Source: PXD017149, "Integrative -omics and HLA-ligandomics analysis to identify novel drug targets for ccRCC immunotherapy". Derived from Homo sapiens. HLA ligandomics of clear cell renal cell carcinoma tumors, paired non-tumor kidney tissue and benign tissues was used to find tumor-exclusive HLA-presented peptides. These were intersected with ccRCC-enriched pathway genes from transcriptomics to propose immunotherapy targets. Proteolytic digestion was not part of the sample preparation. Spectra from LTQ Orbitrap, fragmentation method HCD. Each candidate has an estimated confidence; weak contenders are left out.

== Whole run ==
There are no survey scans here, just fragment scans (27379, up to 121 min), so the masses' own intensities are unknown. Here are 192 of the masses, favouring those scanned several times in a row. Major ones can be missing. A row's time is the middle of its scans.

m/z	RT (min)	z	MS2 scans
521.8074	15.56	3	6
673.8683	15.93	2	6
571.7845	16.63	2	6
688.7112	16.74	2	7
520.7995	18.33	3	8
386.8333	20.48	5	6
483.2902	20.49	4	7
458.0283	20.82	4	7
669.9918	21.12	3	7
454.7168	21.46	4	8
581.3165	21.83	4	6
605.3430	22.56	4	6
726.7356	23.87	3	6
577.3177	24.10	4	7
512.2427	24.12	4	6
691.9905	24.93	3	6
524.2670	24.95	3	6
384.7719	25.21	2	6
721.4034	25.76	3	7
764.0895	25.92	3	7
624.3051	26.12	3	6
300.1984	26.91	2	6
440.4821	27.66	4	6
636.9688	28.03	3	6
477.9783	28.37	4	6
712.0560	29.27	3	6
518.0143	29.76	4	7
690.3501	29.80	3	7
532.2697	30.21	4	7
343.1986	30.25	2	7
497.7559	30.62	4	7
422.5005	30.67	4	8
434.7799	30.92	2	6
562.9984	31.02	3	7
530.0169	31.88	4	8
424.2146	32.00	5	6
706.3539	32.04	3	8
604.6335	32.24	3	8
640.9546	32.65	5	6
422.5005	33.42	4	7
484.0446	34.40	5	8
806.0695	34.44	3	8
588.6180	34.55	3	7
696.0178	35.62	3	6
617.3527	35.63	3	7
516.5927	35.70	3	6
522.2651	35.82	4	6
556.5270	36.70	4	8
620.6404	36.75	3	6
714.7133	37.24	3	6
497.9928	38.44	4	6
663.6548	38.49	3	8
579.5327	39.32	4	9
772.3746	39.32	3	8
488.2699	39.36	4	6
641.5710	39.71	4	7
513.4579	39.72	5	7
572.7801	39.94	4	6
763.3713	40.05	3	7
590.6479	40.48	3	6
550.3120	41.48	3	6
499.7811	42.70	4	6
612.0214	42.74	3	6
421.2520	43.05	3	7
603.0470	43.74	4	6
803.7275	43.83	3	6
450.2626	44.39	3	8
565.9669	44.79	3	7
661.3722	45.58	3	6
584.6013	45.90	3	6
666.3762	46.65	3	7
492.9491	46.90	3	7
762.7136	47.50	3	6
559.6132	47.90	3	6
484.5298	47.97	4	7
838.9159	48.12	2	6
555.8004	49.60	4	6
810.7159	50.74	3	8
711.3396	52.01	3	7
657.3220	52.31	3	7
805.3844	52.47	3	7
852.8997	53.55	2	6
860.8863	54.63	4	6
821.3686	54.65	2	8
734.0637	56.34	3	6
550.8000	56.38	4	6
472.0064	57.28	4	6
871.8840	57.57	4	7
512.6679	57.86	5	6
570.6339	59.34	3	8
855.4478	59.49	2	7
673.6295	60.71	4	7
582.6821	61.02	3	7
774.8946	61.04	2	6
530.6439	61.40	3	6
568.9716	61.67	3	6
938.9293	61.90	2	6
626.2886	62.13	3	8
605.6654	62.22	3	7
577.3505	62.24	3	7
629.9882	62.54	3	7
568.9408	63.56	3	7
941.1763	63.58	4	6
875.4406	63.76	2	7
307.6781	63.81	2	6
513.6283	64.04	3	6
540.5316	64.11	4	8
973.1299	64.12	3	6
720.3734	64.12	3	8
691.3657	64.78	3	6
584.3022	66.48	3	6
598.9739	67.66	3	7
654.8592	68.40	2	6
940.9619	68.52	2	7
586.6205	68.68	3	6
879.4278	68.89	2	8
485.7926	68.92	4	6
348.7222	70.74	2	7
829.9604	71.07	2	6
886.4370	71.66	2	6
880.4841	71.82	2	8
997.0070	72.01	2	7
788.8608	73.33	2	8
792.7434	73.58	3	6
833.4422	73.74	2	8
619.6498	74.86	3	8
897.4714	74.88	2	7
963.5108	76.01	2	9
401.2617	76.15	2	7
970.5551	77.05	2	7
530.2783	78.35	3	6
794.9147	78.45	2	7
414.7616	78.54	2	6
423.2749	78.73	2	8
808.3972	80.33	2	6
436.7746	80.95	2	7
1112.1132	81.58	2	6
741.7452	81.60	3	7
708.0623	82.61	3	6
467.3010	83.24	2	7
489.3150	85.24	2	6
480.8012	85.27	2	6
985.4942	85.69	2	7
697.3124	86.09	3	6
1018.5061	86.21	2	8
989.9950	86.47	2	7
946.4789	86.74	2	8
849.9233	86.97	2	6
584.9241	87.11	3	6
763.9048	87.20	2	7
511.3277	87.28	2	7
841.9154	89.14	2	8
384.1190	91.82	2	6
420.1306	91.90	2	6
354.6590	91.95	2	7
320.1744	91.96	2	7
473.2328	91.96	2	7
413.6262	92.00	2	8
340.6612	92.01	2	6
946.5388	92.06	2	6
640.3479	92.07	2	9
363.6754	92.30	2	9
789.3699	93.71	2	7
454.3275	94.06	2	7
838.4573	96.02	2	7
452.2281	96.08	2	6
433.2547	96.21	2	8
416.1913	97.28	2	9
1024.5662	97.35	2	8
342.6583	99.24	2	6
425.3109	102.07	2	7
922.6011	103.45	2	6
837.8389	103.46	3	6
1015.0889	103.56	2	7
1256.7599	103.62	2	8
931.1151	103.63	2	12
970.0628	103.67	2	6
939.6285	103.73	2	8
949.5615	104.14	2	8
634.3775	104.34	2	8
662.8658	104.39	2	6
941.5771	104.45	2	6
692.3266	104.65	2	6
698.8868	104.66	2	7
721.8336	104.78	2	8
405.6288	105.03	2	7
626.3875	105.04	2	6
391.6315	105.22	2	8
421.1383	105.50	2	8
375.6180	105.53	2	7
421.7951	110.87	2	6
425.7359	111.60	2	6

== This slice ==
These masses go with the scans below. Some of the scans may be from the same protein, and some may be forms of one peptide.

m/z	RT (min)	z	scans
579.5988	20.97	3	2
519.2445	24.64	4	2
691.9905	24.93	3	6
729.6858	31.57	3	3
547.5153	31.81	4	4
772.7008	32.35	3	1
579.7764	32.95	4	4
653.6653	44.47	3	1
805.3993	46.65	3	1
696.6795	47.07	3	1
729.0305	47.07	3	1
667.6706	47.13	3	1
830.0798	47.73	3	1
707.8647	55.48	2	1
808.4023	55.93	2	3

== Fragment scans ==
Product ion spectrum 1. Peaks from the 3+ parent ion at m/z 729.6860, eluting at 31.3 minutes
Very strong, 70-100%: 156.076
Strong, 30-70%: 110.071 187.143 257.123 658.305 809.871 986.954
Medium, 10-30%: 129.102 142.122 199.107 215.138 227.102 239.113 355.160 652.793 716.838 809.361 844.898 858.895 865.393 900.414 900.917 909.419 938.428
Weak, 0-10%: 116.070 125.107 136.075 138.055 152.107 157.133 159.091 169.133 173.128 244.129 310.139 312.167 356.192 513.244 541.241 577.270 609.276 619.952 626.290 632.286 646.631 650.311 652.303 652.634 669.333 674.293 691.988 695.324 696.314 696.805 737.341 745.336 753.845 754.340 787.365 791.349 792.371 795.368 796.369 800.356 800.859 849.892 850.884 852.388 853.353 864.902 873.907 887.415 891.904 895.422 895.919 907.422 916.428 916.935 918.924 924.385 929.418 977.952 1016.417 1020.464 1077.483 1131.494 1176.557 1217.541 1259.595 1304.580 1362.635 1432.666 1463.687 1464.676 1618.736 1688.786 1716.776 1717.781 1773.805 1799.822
Assignments: Imm-H = 110.071, Imm-Y = 136.075, y(1)+ = 156.076, Imm-W = 159.091, a(2)+ = 187.143, TP internal = 199.107, b(2)+ = 215.138, PE internal = 227.102, y(2)-H2O+ = 239.113, y(2)+ = 257.123, PEQ internal = 355.160, y(3)+ = 356.192, PEQW internal = 541.241, y(10)++ = 609.276, y(11)++ = 652.793, y(16)+++ = 658.305, PEQWK internal = 669.333, y(6)+ = 674.293, y(17)+++ = 691.988, y(12)++ = 716.838, y(13)++ = 809.871, y(14)-H2O++ = 864.902, y(14)-NH3++ = 865.393, y(14)++ = 873.907, b(15)-H2O++ = 907.422, b(15)++ = 916.428, b(15)++ isotope = 916.935, y(8)+ = 924.385, y(15)-H2O++ = 929.418, y(15)++ = 938.428, y(16)-H2O++ = 977.952, y(16)++ = 986.954, y(10)+ = 1217.541, y(11)+ = 1304.580, y(12)+ = 1432.666, y(13)+ = 1618.736
Leading candidate: LTPEQWKSHRSYSCQVTH, probability 0.99
Protein: Immunoglobulin lambda constant 2 (IGLC2, P0DOY2) (or a close relative)

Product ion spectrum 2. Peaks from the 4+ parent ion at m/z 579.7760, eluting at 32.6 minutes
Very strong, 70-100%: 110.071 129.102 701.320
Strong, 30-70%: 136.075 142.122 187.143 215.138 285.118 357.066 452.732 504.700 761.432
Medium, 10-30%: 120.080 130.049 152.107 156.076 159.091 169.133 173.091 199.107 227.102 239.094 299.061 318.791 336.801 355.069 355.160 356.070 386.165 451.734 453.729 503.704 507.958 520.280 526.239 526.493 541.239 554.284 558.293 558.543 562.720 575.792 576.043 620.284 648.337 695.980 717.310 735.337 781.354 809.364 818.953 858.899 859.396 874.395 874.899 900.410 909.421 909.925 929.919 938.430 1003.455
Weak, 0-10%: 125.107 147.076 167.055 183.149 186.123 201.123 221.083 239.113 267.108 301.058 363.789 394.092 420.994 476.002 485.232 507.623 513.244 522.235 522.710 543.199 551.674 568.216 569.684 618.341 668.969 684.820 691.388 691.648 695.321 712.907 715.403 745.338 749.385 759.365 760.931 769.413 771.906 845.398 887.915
Against scan 1, this peptide measures about 129.04 Da heavier. The peaks in common include that scan's b(2)+. Shifted by that mass, divided by the ion's charge: scan 1's y(1)+ to 285.118 (y(2)+ here), y(2)+ to 386.165 (y(3)+ here), y(3)+ to 485.232 (y(4)+ here), y(11)++ to 717.310 (y(12)++ here), y(12)++ to 781.354 (y(13)++ here).
Assignments: Imm-H = 110.071, y(1)-H2O+ = 130.049, Imm-Y = 136.075, Imm-W = 159.091, a(2)+ = 187.143, b(2)+ = 215.138, y(2)-H2O+ = 267.108, y(2)+ = 285.118, PEQ internal = 355.160, y(3)+ = 386.165, y(4)+ = 485.232, y(17)++++ = 526.239, y(17)++++ isotope = 526.493, PEQW internal = 541.239, b(9)++ = 554.284, y(16)+++ = 668.969, y(17)+++ = 701.320, y(12)++ = 717.310, y(13)++ = 781.354, y(14)++ = 874.395, y(14)++ isotope = 874.899, y(15)-NH3++ = 929.919, y(15)++ = 938.430
Leading candidate: LTPEQWKSHRSYSCQVTHE, probability 0.99
Protein: Immunoglobulin lambda constant 2 (IGLC2, P0DOY2) (or a close relative)

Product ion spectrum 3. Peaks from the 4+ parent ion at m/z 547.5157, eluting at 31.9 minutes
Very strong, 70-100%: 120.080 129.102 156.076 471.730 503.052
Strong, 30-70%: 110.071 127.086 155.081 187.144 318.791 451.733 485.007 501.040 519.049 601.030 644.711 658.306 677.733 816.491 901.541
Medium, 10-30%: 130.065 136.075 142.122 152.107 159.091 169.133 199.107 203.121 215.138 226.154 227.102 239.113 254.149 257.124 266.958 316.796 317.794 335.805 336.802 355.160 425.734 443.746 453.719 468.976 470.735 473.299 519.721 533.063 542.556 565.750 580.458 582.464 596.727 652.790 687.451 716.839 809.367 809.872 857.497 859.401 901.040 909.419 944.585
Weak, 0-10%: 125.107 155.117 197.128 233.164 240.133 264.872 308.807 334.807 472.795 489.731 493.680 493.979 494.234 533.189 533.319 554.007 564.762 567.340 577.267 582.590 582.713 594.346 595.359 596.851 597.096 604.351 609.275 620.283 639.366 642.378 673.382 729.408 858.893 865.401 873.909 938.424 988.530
Same neutral mass as scan 1, in a different charge state. Recurring here: scan 1's y(2)+, y(10)++, y(11)++, y(12)++, y(13)++, y(14)++, y(15)++ and y(16)+++.
Assignments: Imm-H = 110.071, Imm-Y = 136.075, y(1)+ = 156.076, Imm-W = 159.091, a(2)+ = 187.144, b(2)-H2O+ = 197.128, b(2)+ = 215.138, y(2)-H2O+ = 239.113, y(2)+ = 257.124, y(16)++++ = 493.979, y(16)++++ isotope = 494.234, y(10)++ = 609.275, y(11)++ = 652.790, y(16)+++ = 658.306, y(12)++ = 716.839, y(13)++ = 809.872, y(14)-NH3++ = 865.401, y(14)++ = 873.909, y(15)++ = 938.424
Leading candidate: LTPEQWKSHRSYSCQVTH, probability 0.99
Protein: Immunoglobulin lambda constant 2 (IGLC2, P0DOY2) (or a close relative)

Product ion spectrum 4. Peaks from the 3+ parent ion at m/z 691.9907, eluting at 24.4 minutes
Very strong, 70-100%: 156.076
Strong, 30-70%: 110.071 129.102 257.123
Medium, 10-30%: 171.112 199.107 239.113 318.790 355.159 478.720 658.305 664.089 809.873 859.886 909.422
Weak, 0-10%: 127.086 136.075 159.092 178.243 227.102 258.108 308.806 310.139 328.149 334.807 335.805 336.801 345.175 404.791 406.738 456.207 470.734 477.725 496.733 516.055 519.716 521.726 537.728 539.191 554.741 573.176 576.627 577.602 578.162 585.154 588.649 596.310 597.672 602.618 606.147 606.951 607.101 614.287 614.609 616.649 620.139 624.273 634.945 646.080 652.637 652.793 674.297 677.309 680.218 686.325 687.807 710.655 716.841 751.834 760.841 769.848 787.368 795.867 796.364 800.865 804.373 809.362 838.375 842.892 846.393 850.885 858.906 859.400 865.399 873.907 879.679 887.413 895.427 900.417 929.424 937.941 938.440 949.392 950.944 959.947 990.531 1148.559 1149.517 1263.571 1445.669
Against scan 3, this peptide measures about 113.08 Da lighter. The peaks in common include that scan's y(1)+, y(2)+, y(11)++, y(12)++, y(13)++, y(14)++, y(15)++ and y(16)+++.
Assignments: Imm-H = 110.071, Imm-Y = 136.075, y(1)+ = 156.076, Imm-W = 159.092, a(2)+ = 171.112, b(2)+ = 199.107, PE internal = 227.102, y(2)-H2O+ = 239.113, y(2)+ = 257.123, EQ internal = 258.108, b(3)-H2O+ = 310.139, b(3)+ = 328.149, PEQ internal = 355.159, b(4)+ = 456.207, b(5)-H2O+ = 624.273, y(11)++ = 652.793, y(16)+++ = 658.305, y(6)+ = 674.297, y(12)++ = 716.841, b(13)++ = 795.867, b(13)++ isotope = 796.364, y(13)-H2O++ = 800.865, y(13)++ = 809.873, b(14)-H2O++ = 850.885, b(14)++ = 859.886, y(14)-NH3++ = 865.399, y(14)++ = 873.907, b(15)-H2O++ = 900.417, b(15)++ = 909.422, y(15)-H2O++ = 929.424, y(15)++ = 938.440, b(16)-H2O++ = 950.944, b(16)++ = 959.947
Leading candidate: TPEQWKSHRSYSCQVTH, probability 0.99
Protein: Immunoglobulin lambda constant 2 (IGLC2, P0DOY2) (or a close relative)

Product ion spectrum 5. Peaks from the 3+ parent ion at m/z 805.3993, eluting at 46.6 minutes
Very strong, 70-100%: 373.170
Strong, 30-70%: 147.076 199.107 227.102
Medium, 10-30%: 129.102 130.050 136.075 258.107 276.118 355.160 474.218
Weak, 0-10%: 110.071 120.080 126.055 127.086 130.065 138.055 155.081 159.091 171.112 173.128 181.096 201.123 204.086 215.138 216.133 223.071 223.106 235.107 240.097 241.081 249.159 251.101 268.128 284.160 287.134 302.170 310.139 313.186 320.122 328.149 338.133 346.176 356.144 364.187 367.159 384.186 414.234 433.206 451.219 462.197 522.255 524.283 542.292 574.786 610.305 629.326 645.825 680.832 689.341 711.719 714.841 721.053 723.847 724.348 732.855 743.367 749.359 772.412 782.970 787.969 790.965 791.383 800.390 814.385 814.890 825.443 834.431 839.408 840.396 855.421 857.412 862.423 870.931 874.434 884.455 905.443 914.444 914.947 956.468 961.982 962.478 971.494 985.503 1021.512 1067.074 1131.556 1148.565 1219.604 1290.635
Assignments: y(1)-NH3+ = 130.050, Imm-Y = 136.075, y(1)+ = 147.076, a(2)+ = 171.112, LS-CO internal = 173.128, b(2)-H2O+ = 181.096, b(2)+ = 199.107, LS internal = 201.123, LT internal = 215.138, SK internal = 216.133, SY-CO internal = 223.106, PE internal = 227.102, YA internal = 235.107, SY internal = 251.101, y(2)-H2O+ = 258.107, b(3)-H2O+ = 268.128, y(2)+ = 276.118, SLT-H2O internal = 284.160, SLT internal = 302.170, TPE-H2O internal = 310.139, PSK internal = 313.186, SSY-H2O internal = 320.122, TPE internal = 328.149, SSY internal = 338.133, SYL-H2O internal = 346.176, y(3)-H2O+ = 355.160, y(3)-NH3+ = 356.144, SYL internal = 364.187, y(3)+ = 373.170, b(4)+ = 414.234, SSYL internal = 451.219, y(4)+ = 474.218, b(5)-H2O+ = 524.283, b(5)+ = 542.292, b(10)++ = 574.786, b(11)++ = 610.305, b(6)+ = 629.326, b(12)++ = 645.825, b(13)-NH3++ = 680.832, b(13)++ = 689.341, b(14)-H2O++ = 723.847, b(14)-NH3++ = 724.348, b(14)++ = 732.855, b(7)+ = 743.367, b(15)++ = 814.385, b(15)++ isotope = 814.890, b(8)+ = 857.412, b(16)-NH3++ = 862.423, b(16)++ = 870.931, b(17)-H2O++ = 905.443, b(17)++ = 914.444, b(17)++ isotope = 914.947, b(18)-H2O++ = 961.982, b(18)-NH3++ = 962.478, b(9)+ = 985.503, b(19)++ = 1021.512, b(10)+ = 1148.565, b(11)+ = 1219.604, b(12)+ = 1290.635
Leading candidate: TPSKQSNNKYAASSYLSLTPEQ, probability 0.99
Protein: Immunoglobulin lambda constant 2 (IGLC2, P0DOY2) (or a close relative)

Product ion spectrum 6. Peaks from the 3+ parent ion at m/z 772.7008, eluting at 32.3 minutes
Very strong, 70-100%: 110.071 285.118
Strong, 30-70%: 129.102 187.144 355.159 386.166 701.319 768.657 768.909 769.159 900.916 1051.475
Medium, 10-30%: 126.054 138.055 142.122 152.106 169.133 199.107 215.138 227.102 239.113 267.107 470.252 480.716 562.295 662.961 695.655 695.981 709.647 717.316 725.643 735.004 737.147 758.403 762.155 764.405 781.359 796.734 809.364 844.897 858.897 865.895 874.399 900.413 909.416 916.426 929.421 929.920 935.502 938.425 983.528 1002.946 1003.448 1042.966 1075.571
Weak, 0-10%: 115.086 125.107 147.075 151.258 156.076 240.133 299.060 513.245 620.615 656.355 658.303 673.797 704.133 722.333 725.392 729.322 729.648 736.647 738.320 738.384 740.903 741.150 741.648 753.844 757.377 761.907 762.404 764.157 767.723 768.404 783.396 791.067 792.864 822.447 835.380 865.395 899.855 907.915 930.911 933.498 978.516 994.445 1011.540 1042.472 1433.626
Same neutral mass as scan 2, at another charge and at about the same time. Shared peaks include scan 2's b(2)+, y(2)+, y(3)+, y(12)++, y(13)++, y(14)++, y(15)++ and y(17)+++.
Assignments: Imm-H = 110.071, a(2)+ = 187.144, b(2)+ = 215.138, y(2)-H2O+ = 267.107, y(2)+ = 285.118, PEQ internal = 355.159, y(3)+ = 386.166, y(11)++ = 673.797, y(17)+++ = 701.319, y(12)++ = 717.316, y(18)+++ = 735.004, b(12)++ = 757.377, y(13)++ = 781.359, y(14)-H2O++ = 865.395, y(14)-H2O++ isotope = 865.895, y(14)++ = 874.399, b(15)-NH3++ = 907.915, b(15)++ = 916.426, y(15)-H2O++ = 929.421, y(15)-NH3++ = 929.920, y(15)++ = 938.425, y(16)-NH3++ = 994.445, y(16)++ = 1002.946, y(16)++ isotope = 1003.448, y(17)-H2O++ = 1042.472, y(17)-NH3++ = 1042.966, y(17)++ = 1051.475, y(12)+ = 1433.626
Leading candidate: LTPEQWKSHRSYSCQVTHE, probability 0.99
Protein: Immunoglobulin lambda constant 2 (IGLC2, P0DOY2) (or a close relative)

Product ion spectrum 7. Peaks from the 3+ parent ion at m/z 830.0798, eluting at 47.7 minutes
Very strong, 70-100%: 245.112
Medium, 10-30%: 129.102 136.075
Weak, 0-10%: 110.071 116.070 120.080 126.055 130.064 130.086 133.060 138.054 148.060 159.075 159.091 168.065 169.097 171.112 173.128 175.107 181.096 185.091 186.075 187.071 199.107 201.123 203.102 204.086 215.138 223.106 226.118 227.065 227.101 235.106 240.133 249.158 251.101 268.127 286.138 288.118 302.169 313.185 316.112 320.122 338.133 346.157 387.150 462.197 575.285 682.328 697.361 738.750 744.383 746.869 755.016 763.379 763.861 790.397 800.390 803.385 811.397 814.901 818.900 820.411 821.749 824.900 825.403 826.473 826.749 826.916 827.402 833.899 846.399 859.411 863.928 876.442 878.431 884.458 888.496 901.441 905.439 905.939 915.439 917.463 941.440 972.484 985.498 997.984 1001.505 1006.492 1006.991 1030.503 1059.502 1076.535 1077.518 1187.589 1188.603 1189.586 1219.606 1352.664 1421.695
Assignments: Imm-Y = 136.075, y(1)+ = 148.060, AS internal = 159.075, TP-CO internal = 171.112, LS-CO internal = 173.128, a(2)+ = 175.107, TP-H2O internal = 181.096, b(2)-H2O+ = 185.091, TP internal = 199.107, LS internal = 201.123, b(2)+ = 203.102, LT internal = 215.138, SY-CO internal = 223.106, y(2)-H2O+ = 227.101, YA internal = 235.106, y(2)+ = 245.112, SY internal = 251.101, b(3)-H2O+ = 286.138, SLT internal = 302.169, PSK internal = 313.185, SSY-H2O internal = 320.122, SSY internal = 338.133, y(3)+ = 346.157, b(7)+ = 744.383, b(14)++ = 746.869, y(14)-H2O++ = 763.379, y(14)-NH3++ = 763.861, b(16)-H2O++ = 824.900, b(16)-H2O++ isotope = 825.403, b(16)++ = 833.899, b(17)++ = 915.439, b(19)-H2O++ = 1006.492, b(19)-H2O++ isotope = 1006.991, b(10)+ = 1059.502, b(11)+ = 1187.589, b(11)+ isotope = 1188.603, b(13)+ = 1421.695
Leading candidate: TTTPSKQSNNKYAASSYLSLTPE, probability 0.99
Protein: Immunoglobulin lambda constant 2 (IGLC2, P0DOY2) (or a close relative)

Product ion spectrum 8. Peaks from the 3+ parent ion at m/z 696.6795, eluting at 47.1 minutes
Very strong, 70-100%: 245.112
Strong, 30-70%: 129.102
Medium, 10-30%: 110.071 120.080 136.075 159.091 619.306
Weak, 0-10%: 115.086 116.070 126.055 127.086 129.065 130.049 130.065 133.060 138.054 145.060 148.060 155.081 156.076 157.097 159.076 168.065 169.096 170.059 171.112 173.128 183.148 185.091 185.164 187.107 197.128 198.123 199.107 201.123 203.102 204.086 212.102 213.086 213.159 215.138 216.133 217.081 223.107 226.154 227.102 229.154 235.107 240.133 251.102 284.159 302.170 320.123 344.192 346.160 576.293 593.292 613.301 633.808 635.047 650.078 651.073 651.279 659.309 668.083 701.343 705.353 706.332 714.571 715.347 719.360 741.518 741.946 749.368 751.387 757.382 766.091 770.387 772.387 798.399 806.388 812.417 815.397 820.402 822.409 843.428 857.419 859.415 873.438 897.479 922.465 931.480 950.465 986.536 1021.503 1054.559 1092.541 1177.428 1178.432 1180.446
Relative to scan 7, the neutral mass is about 400.20 Da lighter. The peaks in common include that scan's y(1)+, y(2)+ and y(3)+. Moved by the same mass, divided by the ion's charge: scan 7's b(7)+ to 344.192 (b(3)+ here), b(10)+ to 659.309 (b(6)+ here), b(13)+ to 1021.503 (b(9)+ here), b(16)++ to 633.808 (b(12)++ here).
Assignments: y(1)-H2O+ = 130.049, Imm-Y = 136.075, y(1)+ = 148.060, b(2)-H2O+ = 198.123, b(2)-NH3+ = 199.107, b(2)+ = 216.133, y(2)-H2O+ = 227.102, y(2)+ = 245.112, SLT-H2O internal = 284.159, SLT internal = 302.170, b(3)+ = 344.192, y(3)+ = 346.160, b(12)++ = 633.808, b(6)+ = 659.309, b(13)-H2O++ = 706.332, y(14)++ = 772.387, b(15)-H2O++ = 806.388, b(15)++ = 815.397, y(15)-H2O++ = 820.402, b(17)++ = 922.465, b(8)+ = 950.465, b(9)+ = 1021.503, b(10)+ = 1092.541
Leading candidate: SKQSNNKYAASSYLSLTPE, probability 0.99
Protein: Immunoglobulin lambda constant 2 (IGLC2, P0DOY2) (or a close relative)

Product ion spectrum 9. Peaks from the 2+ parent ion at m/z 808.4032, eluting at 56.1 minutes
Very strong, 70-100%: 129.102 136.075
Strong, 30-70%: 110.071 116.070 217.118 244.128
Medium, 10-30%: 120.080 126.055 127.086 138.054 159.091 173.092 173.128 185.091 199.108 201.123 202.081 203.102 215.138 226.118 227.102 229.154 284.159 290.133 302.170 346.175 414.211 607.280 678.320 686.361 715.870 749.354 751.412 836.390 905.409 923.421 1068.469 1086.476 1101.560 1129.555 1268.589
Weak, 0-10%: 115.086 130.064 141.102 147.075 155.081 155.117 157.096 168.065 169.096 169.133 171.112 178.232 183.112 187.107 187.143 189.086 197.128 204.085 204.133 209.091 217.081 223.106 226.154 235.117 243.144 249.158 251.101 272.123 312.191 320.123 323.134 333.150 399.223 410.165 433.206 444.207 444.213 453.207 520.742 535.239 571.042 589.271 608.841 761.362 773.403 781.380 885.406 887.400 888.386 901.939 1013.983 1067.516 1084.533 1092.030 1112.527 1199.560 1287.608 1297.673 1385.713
Assignments: y(1)+ = 116.070, Imm-Y = 136.075, y(2)-H2O+ = 199.108, b(2)+ = 202.081, y(2)+ = 217.118, SLT-H2O internal = 284.159, SLT internal = 302.170, y(3)-H2O+ = 312.191, y(4)-H2O+ = 399.223, b(4)+ = 444.213, b(9)-H2O++ = 453.207, b(10)-NH3++ = 535.239, b(5)-H2O+ = 589.271, b(5)+ = 607.280, b(6)+ = 678.320, b(7)+ = 749.354, b(8)+ = 836.390, b(9)-H2O+ = 905.409, b(9)+ = 923.421, b(10)-H2O+ = 1068.469, b(10)+ = 1086.476, b(11)+ = 1199.560, b(12)-H2O+ = 1268.589
Leading candidate: SNNKYAASSYLSLTP, probability 0.99
Protein: Immunoglobulin lambda constant 2 (IGLC2, P0DOY2) (or a close relative)

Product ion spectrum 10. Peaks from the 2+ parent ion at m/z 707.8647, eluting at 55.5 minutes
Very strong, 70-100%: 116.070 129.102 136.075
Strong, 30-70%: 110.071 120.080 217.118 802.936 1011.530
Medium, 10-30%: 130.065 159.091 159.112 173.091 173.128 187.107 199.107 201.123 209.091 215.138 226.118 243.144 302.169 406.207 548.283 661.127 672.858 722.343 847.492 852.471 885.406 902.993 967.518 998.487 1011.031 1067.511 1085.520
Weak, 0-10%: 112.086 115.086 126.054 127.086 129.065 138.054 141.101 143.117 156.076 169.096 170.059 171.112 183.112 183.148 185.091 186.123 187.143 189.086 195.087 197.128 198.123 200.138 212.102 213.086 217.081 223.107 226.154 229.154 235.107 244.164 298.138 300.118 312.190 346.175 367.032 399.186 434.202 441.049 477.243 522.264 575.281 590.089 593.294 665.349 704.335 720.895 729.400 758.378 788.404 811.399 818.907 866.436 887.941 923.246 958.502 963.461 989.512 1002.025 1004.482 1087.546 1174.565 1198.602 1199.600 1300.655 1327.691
Against scan 9, this peptide measures about 201.08 Da lighter. Recurring here: scan 9's y(1)+ and y(2)+. Shifted by that mass: scan 9's b(5)+ to 406.207 (b(3)+ here), b(6)+ to 477.243 (b(4)+ here), b(7)+ to 548.283 (b(5)+ here), b(9)+ to 722.343 (b(7)+ here), b(10)+ to 885.406 (b(8)+ here).
Assignments: y(1)+ = 116.070, Imm-Y = 136.075, y(2)-H2O+ = 199.107, y(2)+ = 217.118, b(2)-NH3+ = 226.118, b(2)+ = 243.144, SLT internal = 302.169, y(3)-H2O+ = 312.190, b(3)+ = 406.207, b(8)-H2O++ = 434.202, b(4)+ = 477.243, b(5)+ = 548.283, b(7)-H2O+ = 704.335, b(7)+ = 722.343, b(8)+ = 885.406, b(9)+ = 998.487, b(10)-H2O+ = 1067.511, b(10)+ = 1085.520, b(11)+ = 1198.602, b(11)+ isotope = 1199.600
Leading candidate: NKYAASSYLSLTP, probability 0.99
Protein: Immunoglobulin lambda constant 2 (IGLC2, P0DOY2) (or a close relative)

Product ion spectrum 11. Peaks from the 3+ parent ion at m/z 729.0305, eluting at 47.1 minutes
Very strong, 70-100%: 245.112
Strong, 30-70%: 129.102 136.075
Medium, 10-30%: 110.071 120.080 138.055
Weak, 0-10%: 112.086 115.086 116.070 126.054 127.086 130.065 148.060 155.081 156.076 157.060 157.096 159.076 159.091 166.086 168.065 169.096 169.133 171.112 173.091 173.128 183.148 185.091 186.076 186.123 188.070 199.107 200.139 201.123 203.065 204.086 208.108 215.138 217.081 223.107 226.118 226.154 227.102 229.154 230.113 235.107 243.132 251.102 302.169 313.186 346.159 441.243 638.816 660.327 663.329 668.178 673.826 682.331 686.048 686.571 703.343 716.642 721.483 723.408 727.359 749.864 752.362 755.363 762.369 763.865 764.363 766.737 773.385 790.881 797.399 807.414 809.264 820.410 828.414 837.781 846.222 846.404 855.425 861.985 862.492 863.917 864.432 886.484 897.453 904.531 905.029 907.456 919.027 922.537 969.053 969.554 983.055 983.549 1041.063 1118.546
Compared with scan 8, the neutral mass is about 97.05 Da heavier. Recurring here: scan 8's y(1)+, y(2)+ and y(3)+. Moved by the same mass, divided by the ion's charge: that scan's b(2)+ to 313.186 (b(3)+ here), b(3)+ to 441.243 (b(4)+ here), b(9)+ to 1118.546 (b(10)+ here), b(12)++ to 682.331 (b(13)++ here), b(15)++ to 863.917 (b(16)++ here).
Assignments: Imm-Y = 136.075, y(1)+ = 148.060, b(3)++ = 157.096, b(2)+ = 185.091, y(2)-H2O+ = 227.102, AAS internal = 230.113, y(2)+ = 245.112, SLT internal = 302.169, b(3)+ = 313.186, y(3)+ = 346.159, b(4)+ = 441.243, b(12)++ = 638.816, b(13)++ = 682.331, b(14)++ = 763.865, b(14)++ isotope = 764.363, b(15)++ = 820.410, b(16)++ = 863.917, b(10)+ = 1118.546
Leading candidate: PSKQSNNKYAASSYLSLTPE, probability 0.99
Protein: Immunoglobulin lambda constant 2 (IGLC2, P0DOY2) (or a close relative)

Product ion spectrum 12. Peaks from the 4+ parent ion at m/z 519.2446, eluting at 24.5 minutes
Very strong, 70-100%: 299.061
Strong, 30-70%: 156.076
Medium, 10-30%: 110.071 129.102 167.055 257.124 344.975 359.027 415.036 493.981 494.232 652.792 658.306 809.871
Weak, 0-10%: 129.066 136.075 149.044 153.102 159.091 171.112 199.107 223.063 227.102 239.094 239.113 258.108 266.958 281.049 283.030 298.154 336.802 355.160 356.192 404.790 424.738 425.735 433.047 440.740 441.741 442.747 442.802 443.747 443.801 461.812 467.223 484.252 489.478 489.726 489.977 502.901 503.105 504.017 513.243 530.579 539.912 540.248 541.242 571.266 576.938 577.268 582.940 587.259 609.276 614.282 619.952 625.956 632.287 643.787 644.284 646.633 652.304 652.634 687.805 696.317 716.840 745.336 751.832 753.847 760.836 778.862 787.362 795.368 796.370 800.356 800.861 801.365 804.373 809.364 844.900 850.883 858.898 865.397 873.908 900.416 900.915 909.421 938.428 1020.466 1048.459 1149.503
The same neutral mass as scan 4, in a different charge state and at about the same time. The peaks in common include that scan's b(15)++, y(1)+, y(2)+, y(11)++, y(12)++, y(14)++, y(15)++ and y(16)+++.
Assignments: Imm-H = 110.071, y(2)++ = 129.066, Imm-Y = 136.075, y(1)+ = 156.076, Imm-W = 159.091, a(2)+ = 171.112, b(2)+ = 199.107, y(2)-H2O+ = 239.113, y(2)+ = 257.124, PEQ internal = 355.160, y(3)+ = 356.192, y(4)-NH3+ = 467.223, y(4)+ = 484.252, y(16)++++ = 493.981, RSYS internal = 494.232, PEQW internal = 541.242, y(14)+++ = 582.940, y(5)+ = 587.259, y(10)++ = 609.276, y(15)+++ = 625.956, y(11)-H2O++ = 643.787, y(11)-NH3++ = 644.284, y(11)++ = 652.792, y(16)+++ = 658.306, y(12)++ = 716.840, y(13)-NH3++ = 801.365, b(14)-H2O++ = 850.883, y(14)-NH3++ = 865.397, y(14)++ = 873.908, b(15)-H2O++ = 900.416, b(15)-NH3++ = 900.915, b(15)++ = 909.421, y(15)++ = 938.428
Leading candidate: TPEQWKSHRSYSCQVTH, probability 0.99
Protein: Immunoglobulin lambda constant 2 (IGLC2, P0DOY2) (or a close relative)

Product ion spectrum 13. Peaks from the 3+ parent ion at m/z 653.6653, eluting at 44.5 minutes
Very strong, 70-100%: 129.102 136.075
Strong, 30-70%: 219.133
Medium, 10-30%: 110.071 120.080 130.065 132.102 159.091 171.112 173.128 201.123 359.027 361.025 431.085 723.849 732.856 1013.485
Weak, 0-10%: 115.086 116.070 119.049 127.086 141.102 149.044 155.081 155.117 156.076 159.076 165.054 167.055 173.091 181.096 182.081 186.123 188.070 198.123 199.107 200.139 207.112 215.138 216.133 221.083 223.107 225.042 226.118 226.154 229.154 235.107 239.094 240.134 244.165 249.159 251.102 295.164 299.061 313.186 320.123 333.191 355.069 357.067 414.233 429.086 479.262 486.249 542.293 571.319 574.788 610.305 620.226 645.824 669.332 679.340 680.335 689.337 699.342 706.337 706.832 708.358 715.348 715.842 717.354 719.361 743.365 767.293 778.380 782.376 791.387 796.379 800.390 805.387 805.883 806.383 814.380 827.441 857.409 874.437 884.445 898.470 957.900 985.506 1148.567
Relative to scan 5, the neutral mass is about 455.20 Da lighter. The peaks in common include scan 5's b(9)+, b(10)+, b(10)++, b(11)++, b(12)++, b(13)++, b(14)++ and b(15)++.
Assignments: y(1)+ = 132.102, Imm-Y = 136.075, a(2)+ = 171.112, b(2)-H2O+ = 181.096, b(2)+ = 199.107, y(2)-H2O+ = 201.123, y(2)+ = 219.133, PSK internal = 313.186, b(4)+ = 414.233, b(5)+ = 542.293, b(10)++ = 574.788, b(11)++ = 610.305, b(12)++ = 645.824, b(13)-H2O++ = 680.335, b(13)++ = 689.337, b(14)-H2O++ = 723.849, b(14)++ = 732.856, b(7)+ = 743.365, b(15)-H2O++ = 805.387, b(15)-H2O++ isotope = 805.883, b(15)-H2O++ 2nd isotope = 806.383, b(15)++ = 814.380, b(8)+ = 857.409, b(9)+ = 985.506, b(10)+ = 1148.567
Leading candidate: TPSKQSNNKYAASSYLSL, probability 0.99
Protein: Immunoglobulin lambda constant 2 (IGLC2, P0DOY2) (or a close relative)

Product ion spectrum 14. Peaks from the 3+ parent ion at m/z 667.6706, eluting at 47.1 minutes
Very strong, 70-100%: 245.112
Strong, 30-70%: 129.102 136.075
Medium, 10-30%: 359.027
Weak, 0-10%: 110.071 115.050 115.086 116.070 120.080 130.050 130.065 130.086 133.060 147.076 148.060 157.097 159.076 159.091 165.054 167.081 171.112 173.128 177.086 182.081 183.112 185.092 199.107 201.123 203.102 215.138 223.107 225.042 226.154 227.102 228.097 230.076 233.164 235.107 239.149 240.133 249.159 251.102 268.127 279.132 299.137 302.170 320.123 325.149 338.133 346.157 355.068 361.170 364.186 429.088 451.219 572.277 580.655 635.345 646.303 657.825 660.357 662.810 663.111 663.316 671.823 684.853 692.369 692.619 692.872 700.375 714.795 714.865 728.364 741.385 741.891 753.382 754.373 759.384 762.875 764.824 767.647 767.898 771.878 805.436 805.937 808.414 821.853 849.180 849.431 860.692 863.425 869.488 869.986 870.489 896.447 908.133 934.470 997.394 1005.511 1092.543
Against scan 8, the neutral mass is about 87.03 Da lighter. The peaks in common include that scan's y(1)+, y(2)+ and y(3)+. Moved by the same mass, divided by the ion's charge: that scan's b(6)+ to 572.277 (b(5)+ here), b(8)+ to 863.425 (b(7)+ here), b(9)+ to 934.470 (b(8)+ here), b(10)+ to 1005.511 (b(9)+ here), b(15)++ to 771.878 (b(14)++ here).
Assignments: b(2)-H2O++ = 120.080, y(1)-H2O+ = 130.050, Imm-Y = 136.075, y(1)+ = 148.060, AS internal = 159.076, TP-CO internal = 171.112, LS-CO internal = 173.128, LS-H2O internal = 183.112, TP internal = 199.107, LS internal = 201.123, LT internal = 215.138, SY-CO internal = 223.107, y(2)-H2O+ = 227.102, YA internal = 235.107, b(2)-H2O+ = 239.149, b(2)-NH3+ = 240.133, y(2)+ = 245.112, SY internal = 251.102, SLT internal = 302.170, SSY-H2O internal = 320.123, SSY internal = 338.133, y(3)+ = 346.157, SYL internal = 364.186, SSYL internal = 451.219, b(5)+ = 572.277, b(12)-H2O++ = 662.810, b(12)-NH3++ = 663.316, b(12)++ = 671.823, b(6)+ = 700.375, b(13)++ = 728.364, b(14)-H2O++ = 762.875, b(14)++ = 771.878, b(7)+ = 863.425, b(8)+ = 934.470, b(9)+ = 1005.511, b(10)+ = 1092.543
Leading candidate: KQSNNKYAASSYLSLTPE, probability 0.99
Protein: Immunoglobulin lambda constant 2 (IGLC2, P0DOY2) (or a close relative)

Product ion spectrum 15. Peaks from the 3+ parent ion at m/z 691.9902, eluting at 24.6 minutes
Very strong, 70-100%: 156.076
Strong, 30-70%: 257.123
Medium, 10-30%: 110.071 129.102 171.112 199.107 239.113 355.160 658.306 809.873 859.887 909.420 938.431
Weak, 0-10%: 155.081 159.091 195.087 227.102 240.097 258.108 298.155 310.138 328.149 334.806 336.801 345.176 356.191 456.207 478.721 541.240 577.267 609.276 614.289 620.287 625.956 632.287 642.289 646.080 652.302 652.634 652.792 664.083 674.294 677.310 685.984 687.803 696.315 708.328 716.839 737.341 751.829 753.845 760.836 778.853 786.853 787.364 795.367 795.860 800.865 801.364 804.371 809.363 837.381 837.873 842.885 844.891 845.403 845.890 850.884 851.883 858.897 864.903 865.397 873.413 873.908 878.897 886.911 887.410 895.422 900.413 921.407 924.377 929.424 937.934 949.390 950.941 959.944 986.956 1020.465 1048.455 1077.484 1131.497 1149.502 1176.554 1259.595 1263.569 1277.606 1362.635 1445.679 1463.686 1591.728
The same neutral mass as scan 12, in a different charge state and at about the same time. Shared peaks include that scan's y(3)+, y(10)++, y(11)++, y(12)++, y(14)++, y(15)++, y(15)+++ and y(16)+++.
Assignments: Imm-H = 110.071, y(1)+ = 156.076, Imm-W = 159.091, a(2)+ = 171.112, b(2)+ = 199.107, PE internal = 227.102, y(2)-H2O+ = 239.113, EQ-H2O internal = 240.097, y(2)+ = 257.123, EQ internal = 258.108, b(3)-H2O+ = 310.138, b(3)+ = 328.149, PEQ internal = 355.160, y(3)+ = 356.191, b(4)+ = 456.207, PEQW internal = 541.240, y(10)++ = 609.276, a(5)+ = 614.289, y(15)+++ = 625.956, b(5)+ = 642.289, y(11)++ = 652.792, y(16)+++ = 658.306, y(6)+ = 674.294, p-H2O+++ = 685.984, y(12)-NH3++ = 708.328, y(12)++ = 716.839, b(13)-H2O++ = 786.853, b(13)++ = 795.860, y(13)-NH3++ = 801.364, y(13)++ = 809.873, b(14)-H2O++ = 850.884, b(14)++ = 859.887, y(14)-H2O++ = 864.903, y(14)-NH3++ = 865.397, y(14)++ = 873.908, b(15)-H2O++ = 900.413, b(15)++ = 909.420, y(8)+ = 924.377, y(15)-H2O++ = 929.424, y(15)++ = 938.431, b(16)-H2O++ = 950.941, b(16)++ = 959.944, y(16)++ = 986.956
Leading candidate: TPEQWKSHRSYSCQVTH, probability 0.99
Protein: Immunoglobulin lambda constant 2 (IGLC2, P0DOY2) (or a close relative)

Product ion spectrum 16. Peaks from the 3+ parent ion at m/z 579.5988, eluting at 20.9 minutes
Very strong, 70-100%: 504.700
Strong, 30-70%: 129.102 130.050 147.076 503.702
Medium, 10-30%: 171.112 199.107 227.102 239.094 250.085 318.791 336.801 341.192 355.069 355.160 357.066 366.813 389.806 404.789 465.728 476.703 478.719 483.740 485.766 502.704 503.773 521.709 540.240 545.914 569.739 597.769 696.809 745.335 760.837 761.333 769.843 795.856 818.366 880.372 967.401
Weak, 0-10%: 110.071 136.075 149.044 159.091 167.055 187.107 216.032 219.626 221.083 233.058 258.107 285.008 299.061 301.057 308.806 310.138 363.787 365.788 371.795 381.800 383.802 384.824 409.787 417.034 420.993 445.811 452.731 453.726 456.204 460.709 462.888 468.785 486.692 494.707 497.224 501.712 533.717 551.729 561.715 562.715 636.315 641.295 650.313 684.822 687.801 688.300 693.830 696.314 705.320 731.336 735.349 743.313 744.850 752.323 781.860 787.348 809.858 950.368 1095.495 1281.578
Relative to scan 15, the neutral mass is about 337.17 Da lighter. Shared peaks include that scan's b(2)+, b(4)+ and b(13)++. Moved by the same mass, divided by the ion's charge: that scan's y(13)++ to 641.295 (y(10)++ here), y(14)++ to 705.320 (y(11)++ here), y(15)++ to 769.843 (y(12)++ here), y(16)++ to 818.366 (y(13)++ here), y(16)+++ to 545.914 (y(13)+++ here).
Assignments: Imm-H = 110.071, y(1)-NH3+ = 130.050, Imm-Y = 136.075, y(1)+ = 147.076, Imm-W = 159.091, a(2)+ = 171.112, b(2)+ = 199.107, y(2)-NH3+ = 233.058, y(2)+ = 250.085, b(3)-H2O+ = 310.138, PEQ internal = 355.160, b(4)+ = 456.204, y(13)+++ = 545.914, y(10)++ = 641.295, y(11)-H2O++ = 696.314, y(11)-NH3++ = 696.809, y(11)++ = 705.320, b(12)-H2O++ = 735.349, y(6)+ = 743.313, y(12)-H2O++ = 760.837, y(12)-NH3++ = 761.333, y(12)++ = 769.843, b(13)-NH3++ = 787.348, b(13)++ = 795.856, y(13)-NH3++ = 809.858, y(13)++ = 818.366, y(7)+ = 880.372, y(8)-NH3+ = 950.368, y(8)+ = 967.401, y(9)+ = 1095.495, y(10)+ = 1281.578
Leading candidate: TPEQWKSHRSYSCQ, probability 0.99
Protein: Immunoglobulin lambda constant 2 (IGLC2, P0DOY2) (or a close relative)

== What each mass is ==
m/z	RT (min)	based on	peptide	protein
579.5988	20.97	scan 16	TPEQWKSHRSYSCQ	IGLC2 (or a close relative)
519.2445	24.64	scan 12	TPEQWKSHRSYSCQVTH	IGLC2 (or a close relative)
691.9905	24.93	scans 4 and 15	TPEQWKSHRSYSCQVTH	IGLC2 (or a close relative)
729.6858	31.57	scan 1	LTPEQWKSHRSYSCQVTH	IGLC2 (or a close relative)
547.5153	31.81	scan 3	LTPEQWKSHRSYSCQVTH	IGLC2 (or a close relative)
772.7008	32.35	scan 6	LTPEQWKSHRSYSCQVTHE	IGLC2 (or a close relative)
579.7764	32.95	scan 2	LTPEQWKSHRSYSCQVTHE	IGLC2 (or a close relative)
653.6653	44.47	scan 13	TPSKQSNNKYAASSYLSL	IGLC2 (or a close relative)
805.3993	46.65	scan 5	TPSKQSNNKYAASSYLSLTPEQ	IGLC2 (or a close relative)
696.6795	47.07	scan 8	SKQSNNKYAASSYLSLTPE	IGLC2 (or a close relative)
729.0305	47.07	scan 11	PSKQSNNKYAASSYLSLTPE	IGLC2 (or a close relative)
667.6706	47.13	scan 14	KQSNNKYAASSYLSLTPE	IGLC2 (or a close relative)
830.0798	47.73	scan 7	TTTPSKQSNNKYAASSYLSLTPE	IGLC2 (or a close relative)
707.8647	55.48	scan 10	NKYAASSYLSLTP	IGLC2 (or a close relative)
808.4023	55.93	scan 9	SNNKYAASSYLSLTP	IGLC2 (or a close relative)

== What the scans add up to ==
- Scans 1, 2, 3, 4, 5, 6, 7, 8, 9, 10, 11, 12, 13, 14, 15 and 16: 12 peptides of Immunoglobulin lambda constant 2 (IGLC2, P0DOY2). These scans cover residues 55-92 of its 106 residues. Each could also come from a close relative.